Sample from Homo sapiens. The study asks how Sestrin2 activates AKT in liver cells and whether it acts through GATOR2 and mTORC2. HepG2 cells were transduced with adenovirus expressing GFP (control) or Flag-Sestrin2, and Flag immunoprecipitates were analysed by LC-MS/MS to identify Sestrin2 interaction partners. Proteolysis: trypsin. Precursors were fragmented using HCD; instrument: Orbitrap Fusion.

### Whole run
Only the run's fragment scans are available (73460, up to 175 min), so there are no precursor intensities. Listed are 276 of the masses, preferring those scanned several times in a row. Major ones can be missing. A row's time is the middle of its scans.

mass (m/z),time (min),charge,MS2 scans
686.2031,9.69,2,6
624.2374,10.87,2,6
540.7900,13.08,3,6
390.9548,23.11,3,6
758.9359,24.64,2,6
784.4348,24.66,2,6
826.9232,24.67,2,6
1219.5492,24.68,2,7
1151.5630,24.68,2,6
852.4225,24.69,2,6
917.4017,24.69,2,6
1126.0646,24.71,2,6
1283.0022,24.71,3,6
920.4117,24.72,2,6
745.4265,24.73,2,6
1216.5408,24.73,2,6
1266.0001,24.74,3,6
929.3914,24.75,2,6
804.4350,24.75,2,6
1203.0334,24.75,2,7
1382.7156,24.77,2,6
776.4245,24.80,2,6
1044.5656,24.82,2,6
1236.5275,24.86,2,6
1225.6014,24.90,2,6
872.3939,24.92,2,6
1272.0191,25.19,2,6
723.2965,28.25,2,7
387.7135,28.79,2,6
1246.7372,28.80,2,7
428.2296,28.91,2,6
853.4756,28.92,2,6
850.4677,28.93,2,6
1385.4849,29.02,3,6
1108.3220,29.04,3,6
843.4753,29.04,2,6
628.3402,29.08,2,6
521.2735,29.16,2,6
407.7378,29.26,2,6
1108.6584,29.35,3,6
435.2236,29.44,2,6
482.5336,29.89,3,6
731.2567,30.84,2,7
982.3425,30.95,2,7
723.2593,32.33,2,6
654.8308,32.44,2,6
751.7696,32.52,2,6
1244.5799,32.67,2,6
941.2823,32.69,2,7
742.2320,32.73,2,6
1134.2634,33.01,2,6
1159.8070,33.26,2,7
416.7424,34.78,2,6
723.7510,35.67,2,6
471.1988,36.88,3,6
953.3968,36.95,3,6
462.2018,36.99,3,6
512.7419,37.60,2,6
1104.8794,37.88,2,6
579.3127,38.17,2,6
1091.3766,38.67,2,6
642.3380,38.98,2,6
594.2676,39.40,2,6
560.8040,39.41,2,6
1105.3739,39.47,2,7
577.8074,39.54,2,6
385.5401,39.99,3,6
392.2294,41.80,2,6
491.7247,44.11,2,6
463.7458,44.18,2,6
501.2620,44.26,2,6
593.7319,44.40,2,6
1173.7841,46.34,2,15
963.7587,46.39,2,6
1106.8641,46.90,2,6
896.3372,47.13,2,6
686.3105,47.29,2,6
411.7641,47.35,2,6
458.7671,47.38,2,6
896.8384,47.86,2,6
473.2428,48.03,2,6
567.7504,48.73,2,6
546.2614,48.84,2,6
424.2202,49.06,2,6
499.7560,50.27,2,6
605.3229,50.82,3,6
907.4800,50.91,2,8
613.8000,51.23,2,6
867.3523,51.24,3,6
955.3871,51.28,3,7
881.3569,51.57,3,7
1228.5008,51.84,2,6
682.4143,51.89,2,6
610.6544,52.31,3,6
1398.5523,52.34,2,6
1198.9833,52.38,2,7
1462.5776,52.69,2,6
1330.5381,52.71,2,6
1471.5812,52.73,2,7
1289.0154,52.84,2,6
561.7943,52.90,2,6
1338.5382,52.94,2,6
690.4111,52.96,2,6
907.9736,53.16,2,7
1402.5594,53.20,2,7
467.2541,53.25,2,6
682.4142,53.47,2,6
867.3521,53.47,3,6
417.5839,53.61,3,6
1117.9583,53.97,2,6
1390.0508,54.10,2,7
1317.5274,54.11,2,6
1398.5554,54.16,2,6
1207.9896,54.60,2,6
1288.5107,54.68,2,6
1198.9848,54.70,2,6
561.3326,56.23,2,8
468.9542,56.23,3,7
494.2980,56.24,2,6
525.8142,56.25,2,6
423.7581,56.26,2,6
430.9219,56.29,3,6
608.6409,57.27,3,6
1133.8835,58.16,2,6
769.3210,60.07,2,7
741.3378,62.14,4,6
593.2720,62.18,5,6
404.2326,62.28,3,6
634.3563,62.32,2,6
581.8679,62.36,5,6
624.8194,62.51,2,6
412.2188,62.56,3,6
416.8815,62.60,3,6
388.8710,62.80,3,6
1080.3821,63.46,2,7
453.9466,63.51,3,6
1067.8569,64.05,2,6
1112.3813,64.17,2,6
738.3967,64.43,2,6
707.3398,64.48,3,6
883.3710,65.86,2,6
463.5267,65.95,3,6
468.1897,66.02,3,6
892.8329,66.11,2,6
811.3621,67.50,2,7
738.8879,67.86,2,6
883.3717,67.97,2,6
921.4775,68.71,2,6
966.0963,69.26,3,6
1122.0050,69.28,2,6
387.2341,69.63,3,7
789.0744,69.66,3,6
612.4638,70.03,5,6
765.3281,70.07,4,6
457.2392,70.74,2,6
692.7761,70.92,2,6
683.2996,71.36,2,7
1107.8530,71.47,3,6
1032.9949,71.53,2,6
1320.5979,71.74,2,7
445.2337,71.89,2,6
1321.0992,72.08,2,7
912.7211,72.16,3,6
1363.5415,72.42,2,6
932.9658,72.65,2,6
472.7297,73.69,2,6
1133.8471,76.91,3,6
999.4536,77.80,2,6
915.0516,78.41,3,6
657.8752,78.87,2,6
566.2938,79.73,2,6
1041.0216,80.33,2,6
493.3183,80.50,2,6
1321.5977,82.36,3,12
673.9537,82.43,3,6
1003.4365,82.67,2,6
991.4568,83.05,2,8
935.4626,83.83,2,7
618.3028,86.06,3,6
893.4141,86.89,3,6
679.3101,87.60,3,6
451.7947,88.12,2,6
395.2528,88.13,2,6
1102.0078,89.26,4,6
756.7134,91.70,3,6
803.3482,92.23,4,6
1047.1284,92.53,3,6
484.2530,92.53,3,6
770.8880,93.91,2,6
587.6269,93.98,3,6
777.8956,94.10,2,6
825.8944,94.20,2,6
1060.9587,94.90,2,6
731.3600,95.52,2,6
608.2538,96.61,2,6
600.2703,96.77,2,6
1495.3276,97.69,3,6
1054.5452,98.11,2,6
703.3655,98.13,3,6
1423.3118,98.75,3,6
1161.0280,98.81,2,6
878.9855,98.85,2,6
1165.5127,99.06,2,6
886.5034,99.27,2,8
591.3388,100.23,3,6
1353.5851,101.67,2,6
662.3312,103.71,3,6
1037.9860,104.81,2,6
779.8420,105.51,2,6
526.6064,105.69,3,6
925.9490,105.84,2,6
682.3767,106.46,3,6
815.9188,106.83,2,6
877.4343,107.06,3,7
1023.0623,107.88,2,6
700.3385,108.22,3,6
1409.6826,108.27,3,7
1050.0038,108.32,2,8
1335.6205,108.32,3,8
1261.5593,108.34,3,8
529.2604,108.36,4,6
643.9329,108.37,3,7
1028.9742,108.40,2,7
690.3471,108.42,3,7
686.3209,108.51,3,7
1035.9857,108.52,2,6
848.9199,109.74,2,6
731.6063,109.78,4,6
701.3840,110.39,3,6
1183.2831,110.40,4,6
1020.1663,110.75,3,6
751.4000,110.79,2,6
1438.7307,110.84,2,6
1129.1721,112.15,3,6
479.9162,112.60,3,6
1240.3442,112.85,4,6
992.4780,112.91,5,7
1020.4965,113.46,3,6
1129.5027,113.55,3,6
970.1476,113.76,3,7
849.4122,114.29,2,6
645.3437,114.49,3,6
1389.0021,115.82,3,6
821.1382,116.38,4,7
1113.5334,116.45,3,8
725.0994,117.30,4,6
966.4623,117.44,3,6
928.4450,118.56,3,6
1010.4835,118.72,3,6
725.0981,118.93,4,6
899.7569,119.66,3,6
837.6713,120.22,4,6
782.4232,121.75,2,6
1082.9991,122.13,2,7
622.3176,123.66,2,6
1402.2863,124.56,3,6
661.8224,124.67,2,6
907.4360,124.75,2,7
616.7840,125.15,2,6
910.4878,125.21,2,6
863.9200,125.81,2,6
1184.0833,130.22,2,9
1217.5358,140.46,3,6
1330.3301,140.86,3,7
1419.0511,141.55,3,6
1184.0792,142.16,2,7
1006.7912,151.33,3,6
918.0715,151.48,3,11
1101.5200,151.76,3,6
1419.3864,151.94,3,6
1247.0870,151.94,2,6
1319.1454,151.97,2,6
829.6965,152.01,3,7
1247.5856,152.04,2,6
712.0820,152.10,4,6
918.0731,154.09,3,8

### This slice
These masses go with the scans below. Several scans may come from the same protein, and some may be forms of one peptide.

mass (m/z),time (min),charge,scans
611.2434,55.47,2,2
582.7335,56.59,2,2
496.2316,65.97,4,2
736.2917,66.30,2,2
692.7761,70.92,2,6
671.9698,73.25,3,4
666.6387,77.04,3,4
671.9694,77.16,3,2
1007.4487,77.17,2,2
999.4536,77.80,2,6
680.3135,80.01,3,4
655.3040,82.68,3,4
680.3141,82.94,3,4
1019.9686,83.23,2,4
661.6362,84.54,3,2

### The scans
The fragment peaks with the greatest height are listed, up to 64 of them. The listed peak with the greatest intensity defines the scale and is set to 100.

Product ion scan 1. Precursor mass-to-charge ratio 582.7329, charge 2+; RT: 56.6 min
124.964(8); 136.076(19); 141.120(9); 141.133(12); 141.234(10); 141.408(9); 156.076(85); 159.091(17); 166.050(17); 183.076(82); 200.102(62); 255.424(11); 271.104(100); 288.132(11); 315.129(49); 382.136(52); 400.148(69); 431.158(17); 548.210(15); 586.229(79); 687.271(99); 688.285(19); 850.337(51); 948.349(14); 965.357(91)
Shortlist:
1. AQDYTWEDH, 99%
Protein: Sestrin-2 (SESN2, P58004)
Ions assigned:
124.964(8) "none"; 136.076(19) "imm. Y"; 141.120(9) "none"; 141.133(12) "none"; 141.234(10) "none"; 141.408(9) "none"; 156.076(85) "y1"; 159.091(17) "imm. W"; 166.050(17) "none"; 183.076(82) "b2-NH3"; 200.102(62) "b2"; 255.424(11) "none"; 271.104(100) "y2"; 288.132(11) "int. TW"; 315.129(49) "b3"; 382.136(52) "y3-H2O"; 400.148(69) "y3"; 431.158(17) "int. WED"; 548.210(15) "none"; 586.229(79) "y4"; 687.271(99) "y5"; 688.285(19) "none"; 850.337(51) "y6"; 948.349(14) "none"; 965.357(91) "y7"

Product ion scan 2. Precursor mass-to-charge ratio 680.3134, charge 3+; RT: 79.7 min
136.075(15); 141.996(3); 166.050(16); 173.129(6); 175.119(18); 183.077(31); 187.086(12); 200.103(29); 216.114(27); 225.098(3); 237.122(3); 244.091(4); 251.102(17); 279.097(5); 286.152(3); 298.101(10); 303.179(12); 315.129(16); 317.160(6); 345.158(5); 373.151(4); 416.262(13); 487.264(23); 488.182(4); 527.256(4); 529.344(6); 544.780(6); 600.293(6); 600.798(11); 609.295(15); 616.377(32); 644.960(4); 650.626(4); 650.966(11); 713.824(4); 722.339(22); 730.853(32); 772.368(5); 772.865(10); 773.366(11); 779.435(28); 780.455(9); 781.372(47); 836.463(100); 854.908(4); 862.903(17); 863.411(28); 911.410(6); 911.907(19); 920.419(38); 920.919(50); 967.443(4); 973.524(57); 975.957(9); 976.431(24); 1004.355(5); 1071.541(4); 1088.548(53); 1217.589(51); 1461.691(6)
Shortlist: unassigned

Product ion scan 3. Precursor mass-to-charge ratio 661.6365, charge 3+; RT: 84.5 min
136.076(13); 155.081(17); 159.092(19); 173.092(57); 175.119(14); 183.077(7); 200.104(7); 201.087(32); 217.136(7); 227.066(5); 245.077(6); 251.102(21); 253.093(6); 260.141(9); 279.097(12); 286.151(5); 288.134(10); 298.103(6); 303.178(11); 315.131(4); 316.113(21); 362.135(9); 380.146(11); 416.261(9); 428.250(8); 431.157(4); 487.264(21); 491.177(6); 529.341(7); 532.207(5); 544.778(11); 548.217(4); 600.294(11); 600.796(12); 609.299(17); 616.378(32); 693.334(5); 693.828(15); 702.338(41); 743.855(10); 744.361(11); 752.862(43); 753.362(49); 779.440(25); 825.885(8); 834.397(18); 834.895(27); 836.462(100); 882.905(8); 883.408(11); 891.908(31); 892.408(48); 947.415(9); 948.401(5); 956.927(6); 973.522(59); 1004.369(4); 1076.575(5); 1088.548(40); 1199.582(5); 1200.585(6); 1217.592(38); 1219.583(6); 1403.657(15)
Shortlist:
1. AQ(+0.98)DYTWEDHGYSLIQR, 75%
2. AQDYTWEDHGYSLIQR selected as M+1, 20%
A deamidated peptide is hard to tell from a heavier isotope of the unmodified one.
Protein: Sestrin-2 (SESN2, P58004)
Ions assigned (top candidate):
136.076(13) "imm. Y"; 155.081(17) "none"; 159.092(19) "imm. W"; 173.092(57) "a2"; 175.119(14) "y1"; 183.077(7) "b2-H2O"; 200.104(7) "none"; 201.087(32) "b2"; 217.136(7) "none"; 227.066(5) "none"; 245.077(6) "int. Q(+0.98)D"; 251.102(21) "int. YS"; 253.093(6) "int. DH"; 260.141(9) "int. TW-CO"; 279.097(12) "int. DY"; 286.151(5) "y2-NH3"; 288.134(10) "int. TW"; 298.103(6) "b3-H2O"; 303.178(11) "y2"; 315.131(4) "none"; 316.113(21) "b3"; 362.135(9) "int. DYT-H2O"; 380.146(11) "int. DYT"; 416.261(9) "y3"; 428.250(8) "none"; 431.157(4) "int. WED"; 487.264(21) "y8²⁺"; 491.177(6) "none"; 529.341(7) "y4"; 532.207(5) "int. TWED"; 544.778(11) "y9²⁺"; 548.217(4) "none"; 600.294(11) "y10-H2O²⁺"; 600.796(12) "y10-H2O²⁺+i"; 609.299(17) "y10²⁺"; 616.378(32) "y5"; 693.334(5) "y11-H2O²⁺"; 693.828(15) "y11-NH3²⁺"; 702.338(41) "y11²⁺"; 743.855(10) "y12-H2O²⁺"; 744.361(11) "y12-H2O²⁺+i"; 752.862(43) "y12²⁺"; 753.362(49) "y12²⁺+i"; 779.440(25) "y6"; 825.885(8) "y13-NH3²⁺"; 834.397(18) "y13²⁺"; 834.895(27) "y13²⁺+i"; 836.462(100) "y7"; 882.905(8) "y14-H2O²⁺"; 883.408(11) "y14-H2O²⁺+i"; 891.908(31) "y14²⁺"; 892.408(48) "y14²⁺+i"; 947.415(9) "y15-H2O²⁺"; 948.401(5) "none"; 956.927(6) "none"; 973.522(59) "y8"; 1004.369(4) "none"; 1076.575(5) "none"; 1088.548(40) "y9"; 1199.582(5) "y10-H2O"; 1200.585(6) "y10-H2O+i"; 1217.592(38) "y10"; 1219.583(6) "none"; 1403.657(15) "none"

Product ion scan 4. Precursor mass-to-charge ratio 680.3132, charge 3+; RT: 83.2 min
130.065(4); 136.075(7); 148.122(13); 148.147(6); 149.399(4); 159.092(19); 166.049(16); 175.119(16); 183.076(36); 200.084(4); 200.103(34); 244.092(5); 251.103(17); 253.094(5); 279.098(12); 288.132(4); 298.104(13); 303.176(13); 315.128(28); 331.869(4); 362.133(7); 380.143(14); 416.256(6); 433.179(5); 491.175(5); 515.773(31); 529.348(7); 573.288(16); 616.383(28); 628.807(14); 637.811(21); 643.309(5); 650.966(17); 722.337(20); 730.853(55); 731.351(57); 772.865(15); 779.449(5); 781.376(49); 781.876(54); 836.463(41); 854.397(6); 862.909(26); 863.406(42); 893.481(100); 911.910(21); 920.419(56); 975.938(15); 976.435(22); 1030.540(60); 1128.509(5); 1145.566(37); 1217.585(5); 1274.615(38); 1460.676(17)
Relative to scan 1, this peptide measures about 874.47 Da heavier. The peaks in common include that scan's b2 and b3. Shifted by that mass: scan 1's y1 to 1030.540 (y8 here), y2 to 1145.566 (y9 here), y3 to 1274.615 (y10 here), y4 to 1460.676 (y11 here).
Shortlist:
1. AQDYTWEDH(+57.02)GYSLIQR, 70%
Protein: Sestrin-2 (SESN2, P58004), if the peptide is right
Ions assigned:
130.065(4) "none"; 136.075(7) "imm. Y"; 148.122(13) "none"; 148.147(6) "none"; 149.399(4) "none"; 159.092(19) "imm. W"; 166.049(16) "none"; 175.119(16) "y1"; 183.076(36) "b2-NH3"; 200.084(4) "none"; 200.103(34) "b2"; 244.092(5) "int. QD"; 251.103(17) "int. YS"; 253.094(5) "none"; 279.098(12) "int. DY"; 288.132(4) "int. TW"; 298.104(13) "b3-NH3"; 303.176(13) "y2"; 315.128(28) "b3"; 331.869(4) "none"; 362.133(7) "int. DYT-H2O"; 380.143(14) "int. DYT"; 416.256(6) "y3"; 433.179(5) "none"; 491.175(5) "none"; 515.773(31) "y8²⁺"; 529.348(7) "y4"; 573.288(16) "y9²⁺"; 616.383(28) "y5"; 628.807(14) "y10-H2O²⁺"; 637.811(21) "y10²⁺"; 643.309(5) "none"; 650.966(17) "none"; 722.337(20) "y11-NH3²⁺"; 730.853(55) "y11²⁺"; 731.351(57) "y11²⁺+i"; 772.865(15) "y12-NH3²⁺"; 779.449(5) "y6"; 781.376(49) "y12²⁺"; 781.876(54) "y12²⁺+i"; 836.463(41) "y7"; 854.397(6) "y13-NH3²⁺"; 862.909(26) "y13²⁺"; 863.406(42) "y13²⁺+i"; 893.481(100) "none"; 911.910(21) "y14-NH3²⁺"; 920.419(56) "y14²⁺"; 975.938(15) "y15-NH3²⁺"; 976.435(22) "y15-NH3²⁺+i"; 1030.540(60) "y8"; 1128.509(5) "none"; 1145.566(37) "y9"; 1217.585(5) "none"; 1274.615(38) "y10"; 1460.676(17) "y11"

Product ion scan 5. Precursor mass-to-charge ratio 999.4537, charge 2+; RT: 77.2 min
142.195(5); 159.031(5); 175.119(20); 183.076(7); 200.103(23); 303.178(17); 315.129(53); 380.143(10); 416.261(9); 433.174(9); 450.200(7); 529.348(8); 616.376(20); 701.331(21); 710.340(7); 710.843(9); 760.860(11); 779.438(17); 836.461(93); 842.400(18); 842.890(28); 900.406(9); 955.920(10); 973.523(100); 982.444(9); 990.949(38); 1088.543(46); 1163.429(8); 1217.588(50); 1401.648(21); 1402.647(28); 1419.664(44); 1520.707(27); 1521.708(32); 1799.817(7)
Compared with scan 1, the neutral mass is about 833.44 Da heavier. Recurring here: scan 1's b2 and b3. Shifted by that mass: scan 1's y4 to 1419.664 (y11 here), y5 to 1520.707 (y12 here).
Shortlist:
1. AQDYTW(+15.99)EDHGYSLIQR, 90%
Protein: Sestrin-2 (SESN2, P58004)
Ions assigned:
142.195(5) "none"; 159.031(5) "none"; 175.119(20) "y1"; 183.076(7) "b2-NH3"; 200.103(23) "b2"; 303.178(17) "y2"; 315.129(53) "b3"; 380.143(10) "int. DYT"; 416.261(9) "y3"; 433.174(9) "int. TW(+15.99)E"; 450.200(7) "none"; 529.348(8) "y4"; 616.376(20) "y5"; 701.331(21) "y11-H2O²⁺"; 710.340(7) "y11²⁺"; 710.843(9) "y11²⁺+i"; 760.860(11) "y12²⁺"; 779.438(17) "y6"; 836.461(93) "y7"; 842.400(18) "y13²⁺"; 842.890(28) "none"; 900.406(9) "none"; 955.920(10) "none"; 973.523(100) "y8"; 982.444(9) "none"; 990.949(38) "parent-NH3²⁺"; 1088.543(46) "y9"; 1163.429(8) "none"; 1217.588(50) "y10"; 1401.648(21) "y11-H2O"; 1402.647(28) "y11-NH3"; 1419.664(44) "y11"; 1520.707(27) "y12"; 1521.708(32) "y12+i"; 1799.817(7) "none"

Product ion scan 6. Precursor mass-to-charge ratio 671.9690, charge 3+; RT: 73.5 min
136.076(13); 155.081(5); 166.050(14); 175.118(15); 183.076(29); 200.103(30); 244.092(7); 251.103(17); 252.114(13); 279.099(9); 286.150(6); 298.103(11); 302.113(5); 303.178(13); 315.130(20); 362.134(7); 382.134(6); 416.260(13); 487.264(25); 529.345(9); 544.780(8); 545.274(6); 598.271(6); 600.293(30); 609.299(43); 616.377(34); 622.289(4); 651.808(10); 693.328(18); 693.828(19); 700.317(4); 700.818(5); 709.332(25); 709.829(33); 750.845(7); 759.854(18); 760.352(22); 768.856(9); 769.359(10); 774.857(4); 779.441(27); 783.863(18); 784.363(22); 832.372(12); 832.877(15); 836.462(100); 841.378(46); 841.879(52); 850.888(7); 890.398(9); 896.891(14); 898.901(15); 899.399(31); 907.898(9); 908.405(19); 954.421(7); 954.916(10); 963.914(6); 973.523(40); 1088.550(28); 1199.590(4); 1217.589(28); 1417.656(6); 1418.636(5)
Against scan 5, the neutral mass is about 15.99 Da heavier. The peaks in common include that scan's y3, y4, y5, y6, y7, y8, y9 and y10. Moved by the same mass, divided by the ion's charge: scan 5's y12²⁺ to 768.856.
Shortlist:
1. AQDYTW(+31.99)EDHGYSLIQR, 90%
Protein: Sestrin-2 (SESN2, P58004)
Ions assigned:
136.076(13) "imm. Y"; 155.081(5) "none"; 166.050(14) "none"; 175.118(15) "y1"; 183.076(29) "b2-NH3"; 200.103(30) "b2"; 244.092(7) "int. QD"; 251.103(17) "int. YS"; 252.114(13) "none"; 279.099(9) "int. DY"; 286.150(6) "y2-NH3"; 298.103(11) "b3-NH3"; 302.113(5) "none"; 303.178(13) "y2"; 315.130(20) "b3"; 362.134(7) "none"; 382.134(6) "int. EDH"; 416.260(13) "y3"; 487.264(25) "y8²⁺"; 529.345(9) "y4"; 544.780(8) "y9²⁺"; 545.274(6) "none"; 598.271(6) "none"; 600.293(30) "y10-H2O²⁺"; 609.299(43) "y10²⁺"; 616.377(34) "y5"; 622.289(4) "none"; 651.808(10) "none"; 693.328(18) "none"; 693.828(19) "none"; 700.317(4) "none"; 700.818(5) "none"; 709.332(25) "y11-H2O²⁺"; 709.829(33) "y11-H2O²⁺+i"; 750.845(7) "none"; 759.854(18) "y12-H2O²⁺"; 760.352(22) "y12-H2O²⁺+i"; 768.856(9) "y12²⁺"; 769.359(10) "y12²⁺+i"; 774.857(4) "none"; 779.441(27) "y6"; 783.863(18) "none"; 784.363(22) "none"; 832.372(12) "none"; 832.877(15) "none"; 836.462(100) "y7"; 841.378(46) "y13-H2O²⁺"; 841.879(52) "y13-NH3²⁺"; 850.888(7) "none"; 890.398(9) "none"; 896.891(14) "none"; 898.901(15) "y14-H2O²⁺"; 899.399(31) "y14-H2O²⁺+i"; 907.898(9) "y14²⁺"; 908.405(19) "none"; 954.421(7) "none"; 954.916(10) "none"; 963.914(6) "none"; 973.523(40) "y8"; 1088.550(28) "y9"; 1199.590(4) "y10-H2O"; 1217.589(28) "y10"; 1417.656(6) "y11-H2O"; 1418.636(5) "y11-NH3"

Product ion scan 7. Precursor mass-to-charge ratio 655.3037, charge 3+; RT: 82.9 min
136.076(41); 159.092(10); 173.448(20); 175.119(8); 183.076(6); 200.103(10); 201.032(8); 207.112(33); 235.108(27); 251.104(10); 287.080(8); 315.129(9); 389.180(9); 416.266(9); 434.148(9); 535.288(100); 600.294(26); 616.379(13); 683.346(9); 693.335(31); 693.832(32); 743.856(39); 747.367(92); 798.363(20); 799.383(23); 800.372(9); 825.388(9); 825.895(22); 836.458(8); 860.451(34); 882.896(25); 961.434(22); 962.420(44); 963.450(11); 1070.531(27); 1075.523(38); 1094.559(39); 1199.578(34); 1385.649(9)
Compared with scan 5, this peptide measures about 34.00 Da lighter. Recurring here: that scan's b2, b3, y1, y3, y5 and y7. Moved by the same mass, divided by the ion's charge: scan 5's y11 to 1385.649, y11²⁺ to 693.335, y12²⁺ to 743.856, y13²⁺ to 825.388.
Shortlist:
1. AQDYTWED(-18.01)HGYSLIQR, 85%
Protein: Sestrin-2 (SESN2, P58004)
Ions assigned:
136.076(41) "imm. Y"; 159.092(10) "imm. W"; 173.448(20) "none"; 175.119(8) "y1"; 183.076(6) "b2-NH3"; 200.103(10) "b2"; 201.032(8) "none"; 207.112(33) "none"; 235.108(27) "none"; 251.104(10) "none"; 287.080(8) "none"; 315.129(9) "b3"; 389.180(9) "none"; 416.266(9) "y3"; 434.148(9) "none"; 535.288(100) "none"; 600.294(26) "y10²⁺"; 616.379(13) "y5"; 683.346(9) "none"; 693.335(31) "y11²⁺"; 693.832(32) "y11²⁺+i"; 743.856(39) "y12²⁺"; 747.367(92) "none"; 798.363(20) "none"; 799.383(23) "none"; 800.372(9) "none"; 825.388(9) "y13²⁺"; 825.895(22) "none"; 836.458(8) "y7"; 860.451(34) "none"; 882.896(25) "y14²⁺"; 961.434(22) "none"; 962.420(44) "none"; 963.450(11) "none"; 1070.531(27) "y9"; 1075.523(38) "none"; 1094.559(39) "none"; 1199.578(34) "y10"; 1385.649(9) "y11"

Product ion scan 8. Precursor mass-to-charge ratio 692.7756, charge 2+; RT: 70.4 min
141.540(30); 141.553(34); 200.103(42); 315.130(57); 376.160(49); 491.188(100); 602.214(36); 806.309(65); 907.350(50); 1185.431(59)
Against scan 1, this peptide measures about 220.09 Da heavier. Shared peaks include that scan's b2 and b3. Shifted by that mass: scan 1's y1 to 376.160 (y3 here), y2 to 491.188 (y4 here), y4 to 806.309 (y6 here), y5 to 907.350 (y7 here), y7 to 1185.431 (y9 here).
Shortlist:
1. AQDYTWEDHGY, 99%
Protein: Sestrin-2 (SESN2, P58004)
Ions assigned:
141.540(30) "none"; 141.553(34) "none"; 200.103(42) "b2"; 315.130(57) "b3"; 376.160(49) "y3"; 491.188(100) "y4"; 602.214(36) "y5-H2O"; 806.309(65) "y6"; 907.350(50) "y7"; 1185.431(59) "y9"

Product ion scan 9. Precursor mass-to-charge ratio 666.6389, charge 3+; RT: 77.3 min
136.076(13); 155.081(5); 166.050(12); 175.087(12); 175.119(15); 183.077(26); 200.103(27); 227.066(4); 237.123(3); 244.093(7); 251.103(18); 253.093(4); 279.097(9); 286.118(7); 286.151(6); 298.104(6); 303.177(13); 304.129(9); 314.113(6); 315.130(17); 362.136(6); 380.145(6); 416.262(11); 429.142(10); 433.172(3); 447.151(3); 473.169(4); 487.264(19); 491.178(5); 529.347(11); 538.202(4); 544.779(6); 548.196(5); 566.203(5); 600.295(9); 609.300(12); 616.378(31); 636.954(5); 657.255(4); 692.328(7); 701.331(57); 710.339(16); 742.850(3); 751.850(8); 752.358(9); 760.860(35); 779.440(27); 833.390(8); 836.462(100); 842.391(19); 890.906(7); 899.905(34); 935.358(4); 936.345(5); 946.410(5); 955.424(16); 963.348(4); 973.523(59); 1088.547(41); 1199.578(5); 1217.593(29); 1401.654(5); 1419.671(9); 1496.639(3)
The same neutral mass as scan 5, at another charge and at about the same time. Shared peaks include scan 5's y7, y8, y9, y10, y11, y11²⁺, y12²⁺ and y13²⁺.
Shortlist:
1. AQDYTW(+15.99)EDHGYSLIQR, 90%
Protein: Sestrin-2 (SESN2, P58004)
Ions assigned:
136.076(13) "imm. Y"; 155.081(5) "none"; 166.050(12) "none"; 175.087(12) "none"; 175.119(15) "y1"; 183.077(26) "b2-NH3"; 200.103(27) "b2"; 227.066(4) "none"; 237.123(3) "none"; 244.093(7) "int. QD"; 251.103(18) "int. YS"; 253.093(4) "int. DH"; 279.097(9) "int. DY"; 286.118(7) "int. TW(+15.99)-H2O"; 286.151(6) "y2-NH3"; 298.104(6) "b3-NH3"; 303.177(13) "y2"; 304.129(9) "int. TW(+15.99)"; 314.113(6) "none"; 315.130(17) "b3"; 362.136(6) "int. DYT-H2O"; 380.145(6) "int. DYT"; 416.262(11) "y3"; 429.142(10) "int. W(+15.99)ED-H2O"; 433.172(3) "int. TW(+15.99)E"; 447.151(3) "int. W(+15.99)ED"; 473.169(4) "none"; 487.264(19) "y8²⁺"; 491.178(5) "none"; 529.347(11) "y4"; 538.202(4) "none"; 544.779(6) "y9²⁺"; 548.196(5) "int. TW(+15.99)ED"; 566.203(5) "none"; 600.295(9) "y10-H2O²⁺"; 609.300(12) "y10²⁺"; 616.378(31) "y5"; 636.954(5) "none"; 657.255(4) "none"; 692.328(7) "none"; 701.331(57) "y11-H2O²⁺"; 710.339(16) "y11²⁺"; 742.850(3) "none"; 751.850(8) "y12-H2O²⁺"; 752.358(9) "none"; 760.860(35) "y12²⁺"; 779.440(27) "y6"; 833.390(8) "y13-H2O²⁺"; 836.462(100) "y7"; 842.391(19) "y13²⁺"; 890.906(7) "y14-H2O²⁺"; 899.905(34) "y14²⁺"; 935.358(4) "none"; 936.345(5) "none"; 946.410(5) "none"; 955.424(16) "y15-NH3²⁺"; 963.348(4) "none"; 973.523(59) "y8"; 1088.547(41) "y9"; 1199.578(5) "y10-H2O"; 1217.593(29) "y10"; 1401.654(5) "y11-H2O"; 1419.671(9) "y11"; 1496.639(3) "none"

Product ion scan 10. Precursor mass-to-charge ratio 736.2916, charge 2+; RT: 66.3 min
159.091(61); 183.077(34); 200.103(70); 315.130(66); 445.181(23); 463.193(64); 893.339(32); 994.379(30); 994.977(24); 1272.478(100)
Relative to scan 8, the neutral mass is about 87.03 Da heavier. Shared peaks include scan 8's b2 and b3. Shifted by that mass: that scan's y3 to 463.193 (y4 here), y6 to 893.339 (y7 here), y7 to 994.379 (y8 here), y9 to 1272.478 (y10 here).
Shortlist:
1. AQDYTWEDHGYS, 90%
Protein: Sestrin-2 (SESN2, P58004)
Ions assigned:
159.091(61) "imm. W"; 183.077(34) "b2-NH3"; 200.103(70) "b2"; 315.130(66) "b3"; 445.181(23) "y4-H2O"; 463.193(64) "y4"; 893.339(32) "y7"; 994.379(30) "y8"; 994.977(24) "none"; 1272.478(100) "y10"

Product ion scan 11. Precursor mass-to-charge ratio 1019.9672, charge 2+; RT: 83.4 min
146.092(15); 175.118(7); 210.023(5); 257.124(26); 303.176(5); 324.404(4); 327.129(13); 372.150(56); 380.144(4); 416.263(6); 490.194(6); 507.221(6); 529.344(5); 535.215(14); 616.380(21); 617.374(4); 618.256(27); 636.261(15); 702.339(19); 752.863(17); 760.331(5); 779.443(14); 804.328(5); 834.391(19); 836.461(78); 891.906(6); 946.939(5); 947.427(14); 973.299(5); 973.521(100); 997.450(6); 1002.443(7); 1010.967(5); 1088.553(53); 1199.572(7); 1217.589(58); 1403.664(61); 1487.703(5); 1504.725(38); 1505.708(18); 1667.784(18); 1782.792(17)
Against scan 6, this peptide measures about 25.03 Da heavier. The peaks in common include scan 6's y3, y4, y5, y6, y7, y8, y9 and y10.
Shortlist:
1. (+57.02)-AQDYTWEDHGYSLIQR, 75%
Protein: Sestrin-2 (SESN2, P58004), if the peptide is right
Ions assigned:
146.092(15) "none"; 175.118(7) "y1"; 210.023(5) "none"; 257.124(26) "b2"; 303.176(5) "y2"; 324.404(4) "none"; 327.129(13) "none"; 372.150(56) "b3"; 380.144(4) "int. DYT"; 416.263(6) "y3"; 490.194(6) "none"; 507.221(6) "a4"; 529.344(5) "y4"; 535.215(14) "b4"; 616.380(21) "y5"; 617.374(4) "none"; 618.256(27) "b5-H2O"; 636.261(15) "b5"; 702.339(19) "y11²⁺"; 752.863(17) "y12²⁺"; 760.331(5) "none"; 779.443(14) "y6"; 804.328(5) "b6-H2O"; 834.391(19) "y13²⁺"; 836.461(78) "y7"; 891.906(6) "y14²⁺"; 946.939(5) "y15-H2O²⁺"; 947.427(14) "y15-NH3²⁺"; 973.299(5) "none"; 973.521(100) "y8"; 997.450(6) "none"; 1002.443(7) "none"; 1010.967(5) "parent-H2O²⁺"; 1088.553(53) "y9"; 1199.572(7) "y10-H2O"; 1217.589(58) "y10"; 1403.664(61) "y11"; 1487.703(5) "y12-NH3"; 1504.725(38) "y12"; 1505.708(18) "none"; 1667.784(18) "y13"; 1782.792(17) "y14"

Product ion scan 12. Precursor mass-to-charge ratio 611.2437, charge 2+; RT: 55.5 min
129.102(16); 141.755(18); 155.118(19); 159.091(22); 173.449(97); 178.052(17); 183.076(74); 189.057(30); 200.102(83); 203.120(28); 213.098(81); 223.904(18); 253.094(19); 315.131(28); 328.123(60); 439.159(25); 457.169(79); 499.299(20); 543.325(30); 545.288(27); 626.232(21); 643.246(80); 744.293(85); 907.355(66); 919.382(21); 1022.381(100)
Compared with scan 1, the neutral mass is about 57.02 Da heavier. The peaks in common include scan 1's b2 and b3. Moved by the same mass: that scan's y1 to 213.098 (y2 here), y2 to 328.123 (y3 here), y3 to 457.169 (y4 here), y4 to 643.246 (y5 here), y5 to 744.293 (y6 here).
Shortlist:
1. AQDYTWEDHG, 99%
Protein: Sestrin-2 (SESN2, P58004)
Ions assigned:
129.102(16) "none"; 141.755(18) "none"; 155.118(19) "none"; 159.091(22) "imm. W"; 173.449(97) "none"; 178.052(17) "none"; 183.076(74) "b2-NH3"; 189.057(30) "none"; 200.102(83) "b2"; 203.120(28) "none"; 213.098(81) "y2"; 223.904(18) "none"; 253.094(19) "int. DH"; 315.131(28) "b3"; 328.123(60) "y3"; 439.159(25) "y4-H2O"; 457.169(79) "y4"; 499.299(20) "none"; 543.325(30) "none"; 545.288(27) "none"; 626.232(21) "none"; 643.246(80) "y5"; 744.293(85) "y6"; 907.355(66) "y7"; 919.382(21) "none"; 1022.381(100) "y8"

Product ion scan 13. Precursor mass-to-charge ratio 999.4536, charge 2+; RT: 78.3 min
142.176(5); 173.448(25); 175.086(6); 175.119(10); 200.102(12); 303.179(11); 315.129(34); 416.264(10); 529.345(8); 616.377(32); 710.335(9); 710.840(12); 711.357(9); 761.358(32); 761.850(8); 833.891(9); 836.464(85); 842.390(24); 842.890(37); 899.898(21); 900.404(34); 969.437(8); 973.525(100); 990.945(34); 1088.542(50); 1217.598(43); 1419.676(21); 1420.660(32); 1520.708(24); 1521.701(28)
The same precursor as scan 5. The peaks in common include scan 5's y7, y8, y9, y10, y11, y11²⁺, y12 and y13²⁺.
Shortlist:
1. AQDYTW(+15.99)EDHGYSLIQR, 90%
Protein: Sestrin-2 (SESN2, P58004)
Ions assigned:
142.176(5) "none"; 173.448(25) "none"; 175.086(6) "none"; 175.119(10) "y1"; 200.102(12) "b2"; 303.179(11) "y2"; 315.129(34) "b3"; 416.264(10) "y3"; 529.345(8) "y4"; 616.377(32) "y5"; 710.335(9) "y11²⁺"; 710.840(12) "y11²⁺+i"; 711.357(9) "none"; 761.358(32) "none"; 761.850(8) "none"; 833.891(9) "y13-NH3²⁺"; 836.464(85) "y7"; 842.390(24) "y13²⁺"; 842.890(37) "y13²⁺+i"; 899.898(21) "y14²⁺"; 900.404(34) "y14²⁺+i"; 969.437(8) "none"; 973.525(100) "y8"; 990.945(34) "parent-NH3²⁺"; 1088.542(50) "y9"; 1217.598(43) "y10"; 1419.676(21) "y11"; 1420.660(32) "none"; 1520.708(24) "y12"; 1521.701(28) "y12+i"

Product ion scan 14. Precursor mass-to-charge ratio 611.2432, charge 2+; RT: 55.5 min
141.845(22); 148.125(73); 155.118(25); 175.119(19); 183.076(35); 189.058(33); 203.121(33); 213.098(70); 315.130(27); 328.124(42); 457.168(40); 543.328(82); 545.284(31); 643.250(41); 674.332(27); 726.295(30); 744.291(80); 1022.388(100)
Same precursor as scan 12 and at about the same time. Recurring here: that scan's b3, y2, y3, y4, y5, y6 and y8.
Shortlist:
1. AQDYTWEDHG, 99%
Protein: Sestrin-2 (SESN2, P58004)
Ions assigned:
141.845(22) "none"; 148.125(73) "none"; 155.118(25) "none"; 175.119(19) "none"; 183.076(35) "b2-NH3"; 189.058(33) "none"; 203.121(33) "none"; 213.098(70) "y2"; 315.130(27) "b3"; 328.124(42) "y3"; 457.168(40) "y4"; 543.328(82) "none"; 545.284(31) "none"; 643.250(41) "y5"; 674.332(27) "none"; 726.295(30) "none"; 744.291(80) "y6"; 1022.388(100) "y8"

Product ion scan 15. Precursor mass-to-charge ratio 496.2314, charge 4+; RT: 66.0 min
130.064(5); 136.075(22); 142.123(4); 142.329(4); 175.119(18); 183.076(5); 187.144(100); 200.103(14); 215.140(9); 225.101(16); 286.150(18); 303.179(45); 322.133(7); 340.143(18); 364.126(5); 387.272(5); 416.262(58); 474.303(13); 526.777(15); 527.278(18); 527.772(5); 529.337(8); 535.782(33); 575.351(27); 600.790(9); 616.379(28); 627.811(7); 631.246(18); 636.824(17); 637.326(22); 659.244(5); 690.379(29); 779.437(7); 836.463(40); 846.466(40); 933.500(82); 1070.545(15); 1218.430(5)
Compared with scan 13, this peptide measures about 16.00 Da lighter. Recurring here: scan 13's b2, y1, y2, y3, y5 and y7.
Shortlist:
1. AQDYTWEDHGYSLIQR, 99%
Protein: Sestrin-2 (SESN2, P58004)
Ions assigned:
130.064(5) "none"; 136.075(22) "imm. Y"; 142.123(4) "none"; 142.329(4) "none"; 175.119(18) "y1"; 183.076(5) "b2-NH3"; 187.144(100) "none"; 200.103(14) "b2"; 215.140(9) "none"; 225.101(16) "none"; 286.150(18) "y2-NH3"; 303.179(45) "y2"; 322.133(7) "none"; 340.143(18) "none"; 364.126(5) "none"; 387.272(5) "none"; 416.262(58) "y3"; 474.303(13) "none"; 526.777(15) "none"; 527.278(18) "none"; 527.772(5) "none"; 529.337(8) "none"; 535.782(33) "none"; 575.351(27) "none"; 600.790(9) "y10-NH3²⁺"; 616.379(28) "y5"; 627.811(7) "none"; 631.246(18) "none"; 636.824(17) "none"; 637.326(22) "none"; 659.244(5) "none"; 690.379(29) "none"; 779.437(7) "y6"; 836.463(40) "y7"; 846.466(40) "none"; 933.500(82) "none"; 1070.545(15) "y9-H2O"; 1218.430(5) "none"

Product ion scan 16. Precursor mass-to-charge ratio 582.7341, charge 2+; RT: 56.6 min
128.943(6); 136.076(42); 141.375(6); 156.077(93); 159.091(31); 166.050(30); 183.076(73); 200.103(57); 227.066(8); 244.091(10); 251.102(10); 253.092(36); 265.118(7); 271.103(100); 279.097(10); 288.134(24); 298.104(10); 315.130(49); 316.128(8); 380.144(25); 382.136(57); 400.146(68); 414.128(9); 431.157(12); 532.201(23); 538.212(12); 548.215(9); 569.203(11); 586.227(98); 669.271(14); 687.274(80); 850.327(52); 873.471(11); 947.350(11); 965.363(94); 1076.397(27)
The same precursor as scan 1 and at about the same time. Shared peaks include scan 1's b2, b3, y1, y2, y3, y4, y5 and y7.
Shortlist:
1. AQDYTWEDH, 99%
Protein: Sestrin-2 (SESN2, P58004)
Ions assigned:
128.943(6) "none"; 136.076(42) "imm. Y"; 141.375(6) "none"; 156.077(93) "y1"; 159.091(31) "imm. W"; 166.050(30) "none"; 183.076(73) "b2-NH3"; 200.103(57) "b2"; 227.066(8) "none"; 244.091(10) "int. QD"; 251.102(10) "int. DY-CO"; 253.092(36) "y2-H2O"; 265.118(7) "int. YT"; 271.103(100) "y2"; 279.097(10) "int. DY"; 288.134(24) "int. TW"; 298.104(10) "b3-NH3"; 315.130(49) "b3"; 316.128(8) "int. WE"; 380.144(25) "int. DYT"; 382.136(57) "y3-H2O"; 400.146(68) "y3"; 414.128(9) "none"; 431.157(12) "int. WED"; 532.201(23) "int. TWED"; 538.212(12) "y8-H2O²⁺"; 548.215(9) "none"; 569.203(11) "none"; 586.227(98) "y4"; 669.271(14) "none"; 687.274(80) "y5"; 850.327(52) "none"; 873.471(11) "none"; 947.350(11) "y7-H2O"; 965.363(94) "y7"; 1076.397(27) "y8-NH3"

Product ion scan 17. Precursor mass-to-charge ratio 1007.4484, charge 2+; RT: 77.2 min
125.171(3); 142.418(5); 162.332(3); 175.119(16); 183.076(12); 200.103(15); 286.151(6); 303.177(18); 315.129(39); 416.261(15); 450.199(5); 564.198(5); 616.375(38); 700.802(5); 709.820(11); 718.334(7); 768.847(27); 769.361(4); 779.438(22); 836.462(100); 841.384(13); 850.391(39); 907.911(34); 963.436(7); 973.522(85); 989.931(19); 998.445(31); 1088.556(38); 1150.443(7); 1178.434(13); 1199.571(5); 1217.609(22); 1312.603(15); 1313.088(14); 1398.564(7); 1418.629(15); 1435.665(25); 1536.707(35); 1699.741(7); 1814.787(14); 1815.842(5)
The same neutral mass as scan 6, at another charge, but 4 min later. The peaks in common include that scan's y5, y6, y7, y8, y9, y10, y12²⁺ and y14²⁺.
Shortlist:
1. AQDYTW(+31.99)EDHGYSLIQR, 90%
Protein: Sestrin-2 (SESN2, P58004)
Ions assigned:
125.171(3) "none"; 142.418(5) "none"; 162.332(3) "none"; 175.119(16) "y1"; 183.076(12) "b2-NH3"; 200.103(15) "b2"; 286.151(6) "y2-NH3"; 303.177(18) "y2"; 315.129(39) "b3"; 416.261(15) "y3"; 450.199(5) "none"; 564.198(5) "none"; 616.375(38) "y5"; 700.802(5) "none"; 709.820(11) "y11-NH3²⁺"; 718.334(7) "y11²⁺"; 768.847(27) "y12²⁺"; 769.361(4) "none"; 779.438(22) "y6"; 836.462(100) "y7"; 841.384(13) "y13-H2O²⁺"; 850.391(39) "y13²⁺"; 907.911(34) "y14²⁺"; 963.436(7) "y15-NH3²⁺"; 973.522(85) "y8"; 989.931(19) "none"; 998.445(31) "parent-H2O²⁺"; 1088.556(38) "y9"; 1150.443(7) "a9"; 1178.434(13) "b9"; 1199.571(5) "y10-H2O"; 1217.609(22) "y10"; 1312.603(15) "none"; 1313.088(14) "none"; 1398.564(7) "none"; 1418.629(15) "y11-NH3"; 1435.665(25) "y11"; 1536.707(35) "y12"; 1699.741(7) "y13"; 1814.787(14) "y14"; 1815.842(5) "none"

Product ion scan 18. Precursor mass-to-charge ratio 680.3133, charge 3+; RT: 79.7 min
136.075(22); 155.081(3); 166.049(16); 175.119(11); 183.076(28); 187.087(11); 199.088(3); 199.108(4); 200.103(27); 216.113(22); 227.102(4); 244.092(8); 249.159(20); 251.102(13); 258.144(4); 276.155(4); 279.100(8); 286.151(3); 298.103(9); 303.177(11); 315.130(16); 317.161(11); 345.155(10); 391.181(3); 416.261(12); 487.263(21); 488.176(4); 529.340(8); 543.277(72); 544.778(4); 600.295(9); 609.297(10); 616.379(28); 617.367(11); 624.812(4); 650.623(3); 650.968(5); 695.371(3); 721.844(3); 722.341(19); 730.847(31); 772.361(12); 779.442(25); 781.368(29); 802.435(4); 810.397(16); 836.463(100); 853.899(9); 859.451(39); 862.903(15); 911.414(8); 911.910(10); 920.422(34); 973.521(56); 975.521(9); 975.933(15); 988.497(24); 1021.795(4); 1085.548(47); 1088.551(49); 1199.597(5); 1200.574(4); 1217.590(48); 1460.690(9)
Shortlist: no confident match

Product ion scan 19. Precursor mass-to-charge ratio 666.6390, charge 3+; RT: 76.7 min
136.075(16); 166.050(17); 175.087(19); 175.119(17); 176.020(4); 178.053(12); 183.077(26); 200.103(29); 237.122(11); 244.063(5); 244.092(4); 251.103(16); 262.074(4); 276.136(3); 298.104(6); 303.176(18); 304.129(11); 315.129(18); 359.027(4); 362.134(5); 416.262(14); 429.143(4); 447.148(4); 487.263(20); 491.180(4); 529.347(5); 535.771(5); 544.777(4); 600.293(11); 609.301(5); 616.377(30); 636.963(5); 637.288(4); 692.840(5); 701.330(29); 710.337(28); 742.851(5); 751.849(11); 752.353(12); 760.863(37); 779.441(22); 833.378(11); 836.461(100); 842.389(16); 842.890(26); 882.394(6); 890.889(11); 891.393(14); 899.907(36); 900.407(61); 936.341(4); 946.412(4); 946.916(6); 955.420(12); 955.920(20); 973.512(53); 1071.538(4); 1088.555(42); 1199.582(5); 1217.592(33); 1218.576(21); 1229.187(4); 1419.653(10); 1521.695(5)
The same precursor as scan 9. The peaks in common include scan 9's y9²⁺, y10, y10²⁺, y11, y11²⁺, y12²⁺, y13²⁺ and y14²⁺.
Shortlist:
1. AQDYTW(+15.99)EDHGYSLIQR, 90%
Protein: Sestrin-2 (SESN2, P58004)
Ions assigned:
136.075(16) "imm. Y"; 166.050(17) "none"; 175.087(19) "none"; 175.119(17) "y1"; 176.020(4) "none"; 178.053(12) "none"; 183.077(26) "b2-NH3"; 200.103(29) "b2"; 237.122(11) "none"; 244.063(5) "none"; 244.092(4) "int. QD"; 251.103(16) "int. YS"; 262.074(4) "none"; 276.136(3) "int. TW(+15.99)-CO"; 298.104(6) "b3-NH3"; 303.176(18) "y2"; 304.129(11) "int. TW(+15.99)"; 315.129(18) "b3"; 359.027(4) "none"; 362.134(5) "none"; 416.262(14) "y3"; 429.143(4) "int. W(+15.99)ED-H2O"; 447.148(4) "int. W(+15.99)ED"; 487.263(20) "y8²⁺"; 491.180(4) "none"; 529.347(5) "y4"; 535.771(5) "y9-H2O²⁺"; 544.777(4) "y9²⁺"; 600.293(11) "y10-H2O²⁺"; 609.301(5) "y10²⁺"; 616.377(30) "y5"; 636.963(5) "none"; 637.288(4) "none"; 692.840(5) "none"; 701.330(29) "y11-H2O²⁺"; 710.337(28) "y11²⁺"; 742.851(5) "none"; 751.849(11) "y12-H2O²⁺"; 752.353(12) "y12-NH3²⁺"; 760.863(37) "y12²⁺"; 779.441(22) "y6"; 833.378(11) "y13-H2O²⁺"; 836.461(100) "y7"; 842.389(16) "y13²⁺"; 842.890(26) "y13²⁺+i"; 882.394(6) "none"; 890.889(11) "y14-H2O²⁺"; 891.393(14) "y14-NH3²⁺"; 899.907(36) "y14²⁺"; 900.407(61) "y14²⁺+i"; 936.341(4) "none"; 946.412(4) "none"; 946.916(6) "none"; 955.420(12) "y15-NH3²⁺"; 955.920(20) "y15-NH3²⁺+i"; 973.512(53) "y8"; 1071.538(4) "none"; 1088.555(42) "y9"; 1199.582(5) "y10-H2O"; 1217.592(33) "y10"; 1218.576(21) "none"; 1229.187(4) "none"; 1419.653(10) "y11"; 1521.695(5) "none"

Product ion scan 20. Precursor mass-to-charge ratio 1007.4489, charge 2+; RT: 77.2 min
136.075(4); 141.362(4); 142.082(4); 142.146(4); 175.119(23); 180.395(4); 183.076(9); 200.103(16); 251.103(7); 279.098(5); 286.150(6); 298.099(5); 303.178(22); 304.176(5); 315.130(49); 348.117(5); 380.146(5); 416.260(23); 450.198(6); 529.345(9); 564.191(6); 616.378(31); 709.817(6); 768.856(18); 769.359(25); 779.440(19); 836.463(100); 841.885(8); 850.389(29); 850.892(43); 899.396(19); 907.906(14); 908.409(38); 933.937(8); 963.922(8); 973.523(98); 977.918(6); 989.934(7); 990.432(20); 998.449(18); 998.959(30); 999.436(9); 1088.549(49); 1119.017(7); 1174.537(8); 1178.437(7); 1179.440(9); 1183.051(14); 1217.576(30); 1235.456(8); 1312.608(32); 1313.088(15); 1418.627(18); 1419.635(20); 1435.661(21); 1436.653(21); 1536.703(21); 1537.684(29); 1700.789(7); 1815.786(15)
The same precursor as scan 17 and at about the same time. Shared peaks include scan 17's y7, y8, y9, y11, y12, y12²⁺, y13²⁺ and y14²⁺.
Shortlist:
1. AQDYTW(+31.99)EDHGYSLIQR, 90%
Protein: Sestrin-2 (SESN2, P58004)
Ions assigned:
136.075(4) "imm. Y"; 141.362(4) "none"; 142.082(4) "none"; 142.146(4) "none"; 175.119(23) "y1"; 180.395(4) "none"; 183.076(9) "b2-NH3"; 200.103(16) "b2"; 251.103(7) "int. YS"; 279.098(5) "int. DY"; 286.150(6) "y2-NH3"; 298.099(5) "none"; 303.178(22) "y2"; 304.176(5) "none"; 315.130(49) "b3"; 348.117(5) "int. W(+31.99)E"; 380.146(5) "int. DYT"; 416.260(23) "y3"; 450.198(6) "none"; 529.345(9) "y4"; 564.191(6) "int. TW(+31.99)ED"; 616.378(31) "y5"; 709.817(6) "y11-NH3²⁺"; 768.856(18) "y12²⁺"; 769.359(25) "y12²⁺+i"; 779.440(19) "y6"; 836.463(100) "y7"; 841.885(8) "none"; 850.389(29) "y13²⁺"; 850.892(43) "y13²⁺+i"; 899.396(19) "y14-NH3²⁺"; 907.906(14) "y14²⁺"; 908.409(38) "none"; 933.937(8) "none"; 963.922(8) "none"; 973.523(98) "y8"; 977.918(6) "none"; 989.934(7) "none"; 990.432(20) "none"; 998.449(18) "parent-H2O²⁺"; 998.959(30) "parent-H2O²⁺+i"; 999.436(9) "none"; 1088.549(49) "y9"; 1119.017(7) "none"; 1174.537(8) "none"; 1178.437(7) "b9"; 1179.440(9) "b9+i"; 1183.051(14) "none"; 1217.576(30) "none"; 1235.456(8) "b10"; 1312.608(32) "none"; 1313.088(15) "none"; 1418.627(18) "y11-NH3"; 1419.635(20) "y11-NH3+i"; 1435.661(21) "y11"; 1436.653(21) "y11+i"; 1536.703(21) "y12"; 1537.684(29) "none"; 1700.789(7) "none"; 1815.786(15) "none"

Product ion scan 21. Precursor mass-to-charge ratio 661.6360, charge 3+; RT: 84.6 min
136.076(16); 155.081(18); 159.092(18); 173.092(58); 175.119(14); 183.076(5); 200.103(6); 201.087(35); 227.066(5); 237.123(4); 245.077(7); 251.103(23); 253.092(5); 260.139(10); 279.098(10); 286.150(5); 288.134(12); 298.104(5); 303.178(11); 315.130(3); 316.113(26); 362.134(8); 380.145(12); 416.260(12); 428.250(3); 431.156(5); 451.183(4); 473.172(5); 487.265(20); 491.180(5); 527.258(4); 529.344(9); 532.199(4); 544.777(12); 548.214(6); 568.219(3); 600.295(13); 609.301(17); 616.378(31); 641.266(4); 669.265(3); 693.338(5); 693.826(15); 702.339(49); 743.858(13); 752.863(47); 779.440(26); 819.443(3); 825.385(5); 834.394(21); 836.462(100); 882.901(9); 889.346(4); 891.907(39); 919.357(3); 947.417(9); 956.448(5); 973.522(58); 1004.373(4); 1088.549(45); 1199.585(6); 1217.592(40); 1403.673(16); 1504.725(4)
Compared with scan 15, this peptide measures about 0.99 Da heavier. The peaks in common include that scan's y1, y2, y3, y5, y6 and y7. Shifted by that mass: scan 15's b2 to 201.087.
Shortlist:
1. AQ(+0.98)DYTWEDHGYSLIQR, 85%
2. AQDYTWEDHGYSLIQR selected as M+1, 15%
A deamidated peptide is hard to tell from a heavier isotope of the unmodified one.
Protein: Sestrin-2 (SESN2, P58004)
Ions assigned (top candidate):
136.076(16) "imm. Y"; 155.081(18) "none"; 159.092(18) "imm. W"; 173.092(58) "a2"; 175.119(14) "y1"; 183.076(5) "b2-H2O"; 200.103(6) "none"; 201.087(35) "b2"; 227.066(5) "none"; 237.123(4) "none"; 245.077(7) "int. Q(+0.98)D"; 251.103(23) "int. YS"; 253.092(5) "int. DH"; 260.139(10) "int. TW-CO"; 279.098(10) "int. DY"; 286.150(5) "y2-NH3"; 288.134(12) "int. TW"; 298.104(5) "b3-H2O"; 303.178(11) "y2"; 315.130(3) "none"; 316.113(26) "b3"; 362.134(8) "int. DYT-H2O"; 380.145(12) "int. DYT"; 416.260(12) "y3"; 428.250(3) "none"; 431.156(5) "int. WED"; 451.183(4) "none"; 473.172(5) "none"; 487.265(20) "y8²⁺"; 491.180(5) "none"; 527.258(4) "none"; 529.344(9) "y4"; 532.199(4) "none"; 544.777(12) "y9²⁺"; 548.214(6) "none"; 568.219(3) "int. WEDH"; 600.295(13) "y10-H2O²⁺"; 609.301(17) "y10²⁺"; 616.378(31) "y5"; 641.266(4) "none"; 669.265(3) "none"; 693.338(5) "y11-H2O²⁺"; 693.826(15) "y11-NH3²⁺"; 702.339(49) "y11²⁺"; 743.858(13) "y12-H2O²⁺"; 752.863(47) "y12²⁺"; 779.440(26) "y6"; 819.443(3) "y7-NH3"; 825.385(5) "y13-H2O²⁺"; 834.394(21) "y13²⁺"; 836.462(100) "y7"; 882.901(9) "y14-H2O²⁺"; 889.346(4) "none"; 891.907(39) "y14²⁺"; 919.357(3) "none"; 947.417(9) "y15-H2O²⁺"; 956.448(5) "none"; 973.522(58) "y8"; 1004.373(4) "none"; 1088.549(45) "y9"; 1199.585(6) "y10-H2O"; 1217.592(40) "y10"; 1403.673(16) "y11"; 1504.725(4) "y12"

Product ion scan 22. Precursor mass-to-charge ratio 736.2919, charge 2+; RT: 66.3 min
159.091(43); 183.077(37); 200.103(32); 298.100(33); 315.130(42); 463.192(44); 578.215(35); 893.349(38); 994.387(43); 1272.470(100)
Same precursor as scan 10 and at about the same time. Recurring here: scan 10's b2, b3, y4, y7, y8 and y10.
Shortlist:
1. AQDYTWEDHGYS, 99%
Protein: Sestrin-2 (SESN2, P58004)
Ions assigned:
159.091(43) "imm. W"; 183.077(37) "b2-NH3"; 200.103(32) "b2"; 298.100(33) "b3-NH3"; 315.130(42) "b3"; 463.192(44) "y4"; 578.215(35) "y5"; 893.349(38) "y7"; 994.387(43) "y8"; 1272.470(100) "y10"

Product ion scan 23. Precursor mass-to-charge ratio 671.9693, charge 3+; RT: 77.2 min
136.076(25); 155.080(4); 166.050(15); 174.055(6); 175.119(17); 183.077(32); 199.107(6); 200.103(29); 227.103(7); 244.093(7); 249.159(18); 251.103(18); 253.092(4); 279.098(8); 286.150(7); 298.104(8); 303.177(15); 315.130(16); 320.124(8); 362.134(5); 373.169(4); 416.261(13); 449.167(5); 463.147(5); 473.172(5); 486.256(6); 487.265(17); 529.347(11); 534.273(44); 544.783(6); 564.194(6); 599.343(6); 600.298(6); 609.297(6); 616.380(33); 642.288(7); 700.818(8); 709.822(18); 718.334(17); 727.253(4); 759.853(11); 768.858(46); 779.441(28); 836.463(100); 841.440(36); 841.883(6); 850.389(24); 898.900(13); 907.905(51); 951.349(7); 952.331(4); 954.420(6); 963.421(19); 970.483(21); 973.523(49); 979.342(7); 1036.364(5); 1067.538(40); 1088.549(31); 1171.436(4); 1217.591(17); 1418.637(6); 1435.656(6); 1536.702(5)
Same precursor as scan 6, but 4 min later. Recurring here: that scan's y8, y8²⁺, y9, y9²⁺, y10, y10²⁺, y12²⁺ and y14²⁺.
Shortlist:
1. AQDYTW(+31.99)EDHGYSLIQR, 90%
Protein: Sestrin-2 (SESN2, P58004)
Ions assigned:
136.076(25) "imm. Y"; 155.080(4) "none"; 166.050(15) "none"; 174.055(6) "none"; 175.119(17) "y1"; 183.077(32) "b2-NH3"; 199.107(6) "none"; 200.103(29) "b2"; 227.103(7) "none"; 244.093(7) "int. QD"; 249.159(18) "none"; 251.103(18) "int. YS"; 253.092(4) "int. DH"; 279.098(8) "int. DY"; 286.150(7) "y2-NH3"; 298.104(8) "b3-NH3"; 303.177(15) "y2"; 315.130(16) "b3"; 320.124(8) "int. TW(+31.99)"; 362.134(5) "none"; 373.169(4) "none"; 416.261(13) "y3"; 449.167(5) "int. TW(+31.99)E"; 463.147(5) "int. W(+31.99)ED"; 473.172(5) "none"; 486.256(6) "none"; 487.265(17) "y8²⁺"; 529.347(11) "y4"; 534.273(44) "none"; 544.783(6) "y9²⁺"; 564.194(6) "int. TW(+31.99)ED"; 599.343(6) "none"; 600.298(6) "y10-H2O²⁺"; 609.297(6) "y10²⁺"; 616.380(33) "y5"; 642.288(7) "none"; 700.818(8) "none"; 709.822(18) "y11-NH3²⁺"; 718.334(17) "y11²⁺"; 727.253(4) "none"; 759.853(11) "y12-H2O²⁺"; 768.858(46) "y12²⁺"; 779.441(28) "y6"; 836.463(100) "y7"; 841.440(36) "none"; 841.883(6) "y13-NH3²⁺"; 850.389(24) "y13²⁺"; 898.900(13) "y14-H2O²⁺"; 907.905(51) "y14²⁺"; 951.349(7) "none"; 952.331(4) "none"; 954.420(6) "none"; 963.421(19) "y15-NH3²⁺"; 970.483(21) "none"; 973.523(49) "y8"; 979.342(7) "none"; 1036.364(5) "none"; 1067.538(40) "none"; 1088.549(31) "y9"; 1171.436(4) "none"; 1217.591(17) "y10"; 1418.637(6) "y11-NH3"; 1435.656(6) "y11"; 1536.702(5) "y12"

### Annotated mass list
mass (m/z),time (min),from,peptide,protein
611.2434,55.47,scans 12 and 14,AQDYTWEDHG,SESN2
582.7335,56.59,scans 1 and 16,AQDYTWEDH,SESN2
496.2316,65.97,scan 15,AQDYTWEDHGYSLIQR,SESN2
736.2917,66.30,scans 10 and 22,AQDYTWEDHGYS,SESN2
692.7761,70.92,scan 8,AQDYTWEDHGY,SESN2
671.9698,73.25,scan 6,AQDYTW(+31.99)EDHGYSLIQR,SESN2
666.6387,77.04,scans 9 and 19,AQDYTW(+15.99)EDHGYSLIQR,SESN2
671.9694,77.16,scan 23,AQDYTW(+31.99)EDHGYSLIQR,SESN2
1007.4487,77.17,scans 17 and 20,AQDYTW(+31.99)EDHGYSLIQR,SESN2
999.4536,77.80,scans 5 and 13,AQDYTW(+15.99)EDHGYSLIQR,SESN2
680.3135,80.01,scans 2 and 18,no label,-
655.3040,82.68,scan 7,AQDYTWED(-18.01)HGYSLIQR,SESN2
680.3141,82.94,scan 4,AQDYTWEDH(+57.02)GYSLIQR (uncertain),"SESN2, if the peptide is right"
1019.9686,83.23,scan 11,(+57.02)-AQDYTWEDHGYSLIQR (uncertain),"SESN2, if the peptide is right"
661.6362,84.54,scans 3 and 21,AQ(+0.98)DYTWEDHGYSLIQR,SESN2

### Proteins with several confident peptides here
- Scans 1, 3, 5, 6, 7, 8, 9, 10, 12, 13, 14, 15, 16, 17, 19, 20, 21, 22 and 23: 5 peptides of Sestrin-2 (SESN2, P58004). These scans cover residues 339-354 of its 480 residues. Scans 4 and 11 may belong here too.